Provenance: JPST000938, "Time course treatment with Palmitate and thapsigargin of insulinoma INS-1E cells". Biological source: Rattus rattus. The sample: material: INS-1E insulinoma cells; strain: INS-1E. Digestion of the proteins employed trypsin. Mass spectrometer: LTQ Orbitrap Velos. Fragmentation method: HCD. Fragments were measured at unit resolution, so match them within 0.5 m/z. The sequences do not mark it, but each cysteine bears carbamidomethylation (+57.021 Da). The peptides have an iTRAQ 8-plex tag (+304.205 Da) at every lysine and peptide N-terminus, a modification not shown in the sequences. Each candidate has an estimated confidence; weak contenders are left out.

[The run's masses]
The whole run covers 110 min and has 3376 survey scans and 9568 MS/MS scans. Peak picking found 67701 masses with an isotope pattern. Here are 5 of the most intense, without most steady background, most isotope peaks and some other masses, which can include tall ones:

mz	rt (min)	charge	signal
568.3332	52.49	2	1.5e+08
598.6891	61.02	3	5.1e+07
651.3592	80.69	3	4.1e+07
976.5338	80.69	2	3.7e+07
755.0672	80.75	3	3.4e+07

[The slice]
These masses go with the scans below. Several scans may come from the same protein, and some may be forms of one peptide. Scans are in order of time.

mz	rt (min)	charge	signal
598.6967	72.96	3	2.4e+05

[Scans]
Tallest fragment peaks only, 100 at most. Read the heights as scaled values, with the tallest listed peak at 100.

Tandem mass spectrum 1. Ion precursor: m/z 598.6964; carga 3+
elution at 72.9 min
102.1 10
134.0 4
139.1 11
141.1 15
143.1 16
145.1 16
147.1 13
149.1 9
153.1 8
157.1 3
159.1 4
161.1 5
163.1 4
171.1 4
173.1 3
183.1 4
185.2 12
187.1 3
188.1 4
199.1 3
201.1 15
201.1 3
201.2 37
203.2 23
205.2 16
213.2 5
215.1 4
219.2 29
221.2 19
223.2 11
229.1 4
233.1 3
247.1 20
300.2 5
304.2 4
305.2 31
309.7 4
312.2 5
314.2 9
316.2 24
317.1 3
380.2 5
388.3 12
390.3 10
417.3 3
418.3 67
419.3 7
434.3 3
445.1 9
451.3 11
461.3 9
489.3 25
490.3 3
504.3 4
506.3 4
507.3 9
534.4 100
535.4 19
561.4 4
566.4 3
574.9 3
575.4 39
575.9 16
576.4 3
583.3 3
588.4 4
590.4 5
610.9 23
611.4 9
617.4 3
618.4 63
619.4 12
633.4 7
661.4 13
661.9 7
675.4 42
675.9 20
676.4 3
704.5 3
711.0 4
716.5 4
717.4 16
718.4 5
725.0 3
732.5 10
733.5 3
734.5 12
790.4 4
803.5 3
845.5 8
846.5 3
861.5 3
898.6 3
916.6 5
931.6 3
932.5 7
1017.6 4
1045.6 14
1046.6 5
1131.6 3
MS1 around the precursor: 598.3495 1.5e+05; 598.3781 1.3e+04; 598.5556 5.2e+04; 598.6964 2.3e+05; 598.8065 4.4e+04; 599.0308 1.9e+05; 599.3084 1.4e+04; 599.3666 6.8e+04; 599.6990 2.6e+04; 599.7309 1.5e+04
Candidate: TAGGAAQAAAIKR, about even
Source protein: RCG57023 (rCG_57023, A6JDB9, Rattus norvegicus), if the peptide is right
Peaks accounted for: 157.1 y1-H2O+, 506.3 a3+, 534.4 b3+, 535.4 b3+ isotope, 845.5 y5-NH3+, 846.5 y5-NH3+ isotope, 861.5 b7+, 932.5 b8+

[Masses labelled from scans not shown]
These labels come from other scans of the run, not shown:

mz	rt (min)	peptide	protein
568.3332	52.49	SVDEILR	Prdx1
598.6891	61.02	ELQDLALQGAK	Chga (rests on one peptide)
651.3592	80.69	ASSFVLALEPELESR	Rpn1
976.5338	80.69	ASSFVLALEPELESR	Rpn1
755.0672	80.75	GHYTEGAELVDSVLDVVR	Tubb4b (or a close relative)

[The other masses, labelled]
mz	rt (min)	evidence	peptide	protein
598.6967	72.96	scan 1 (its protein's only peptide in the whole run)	TAGGAAQAAAIKR (only a guess)	RCG57023 (A6JDB9), if the peptide is right (rests on one peptide)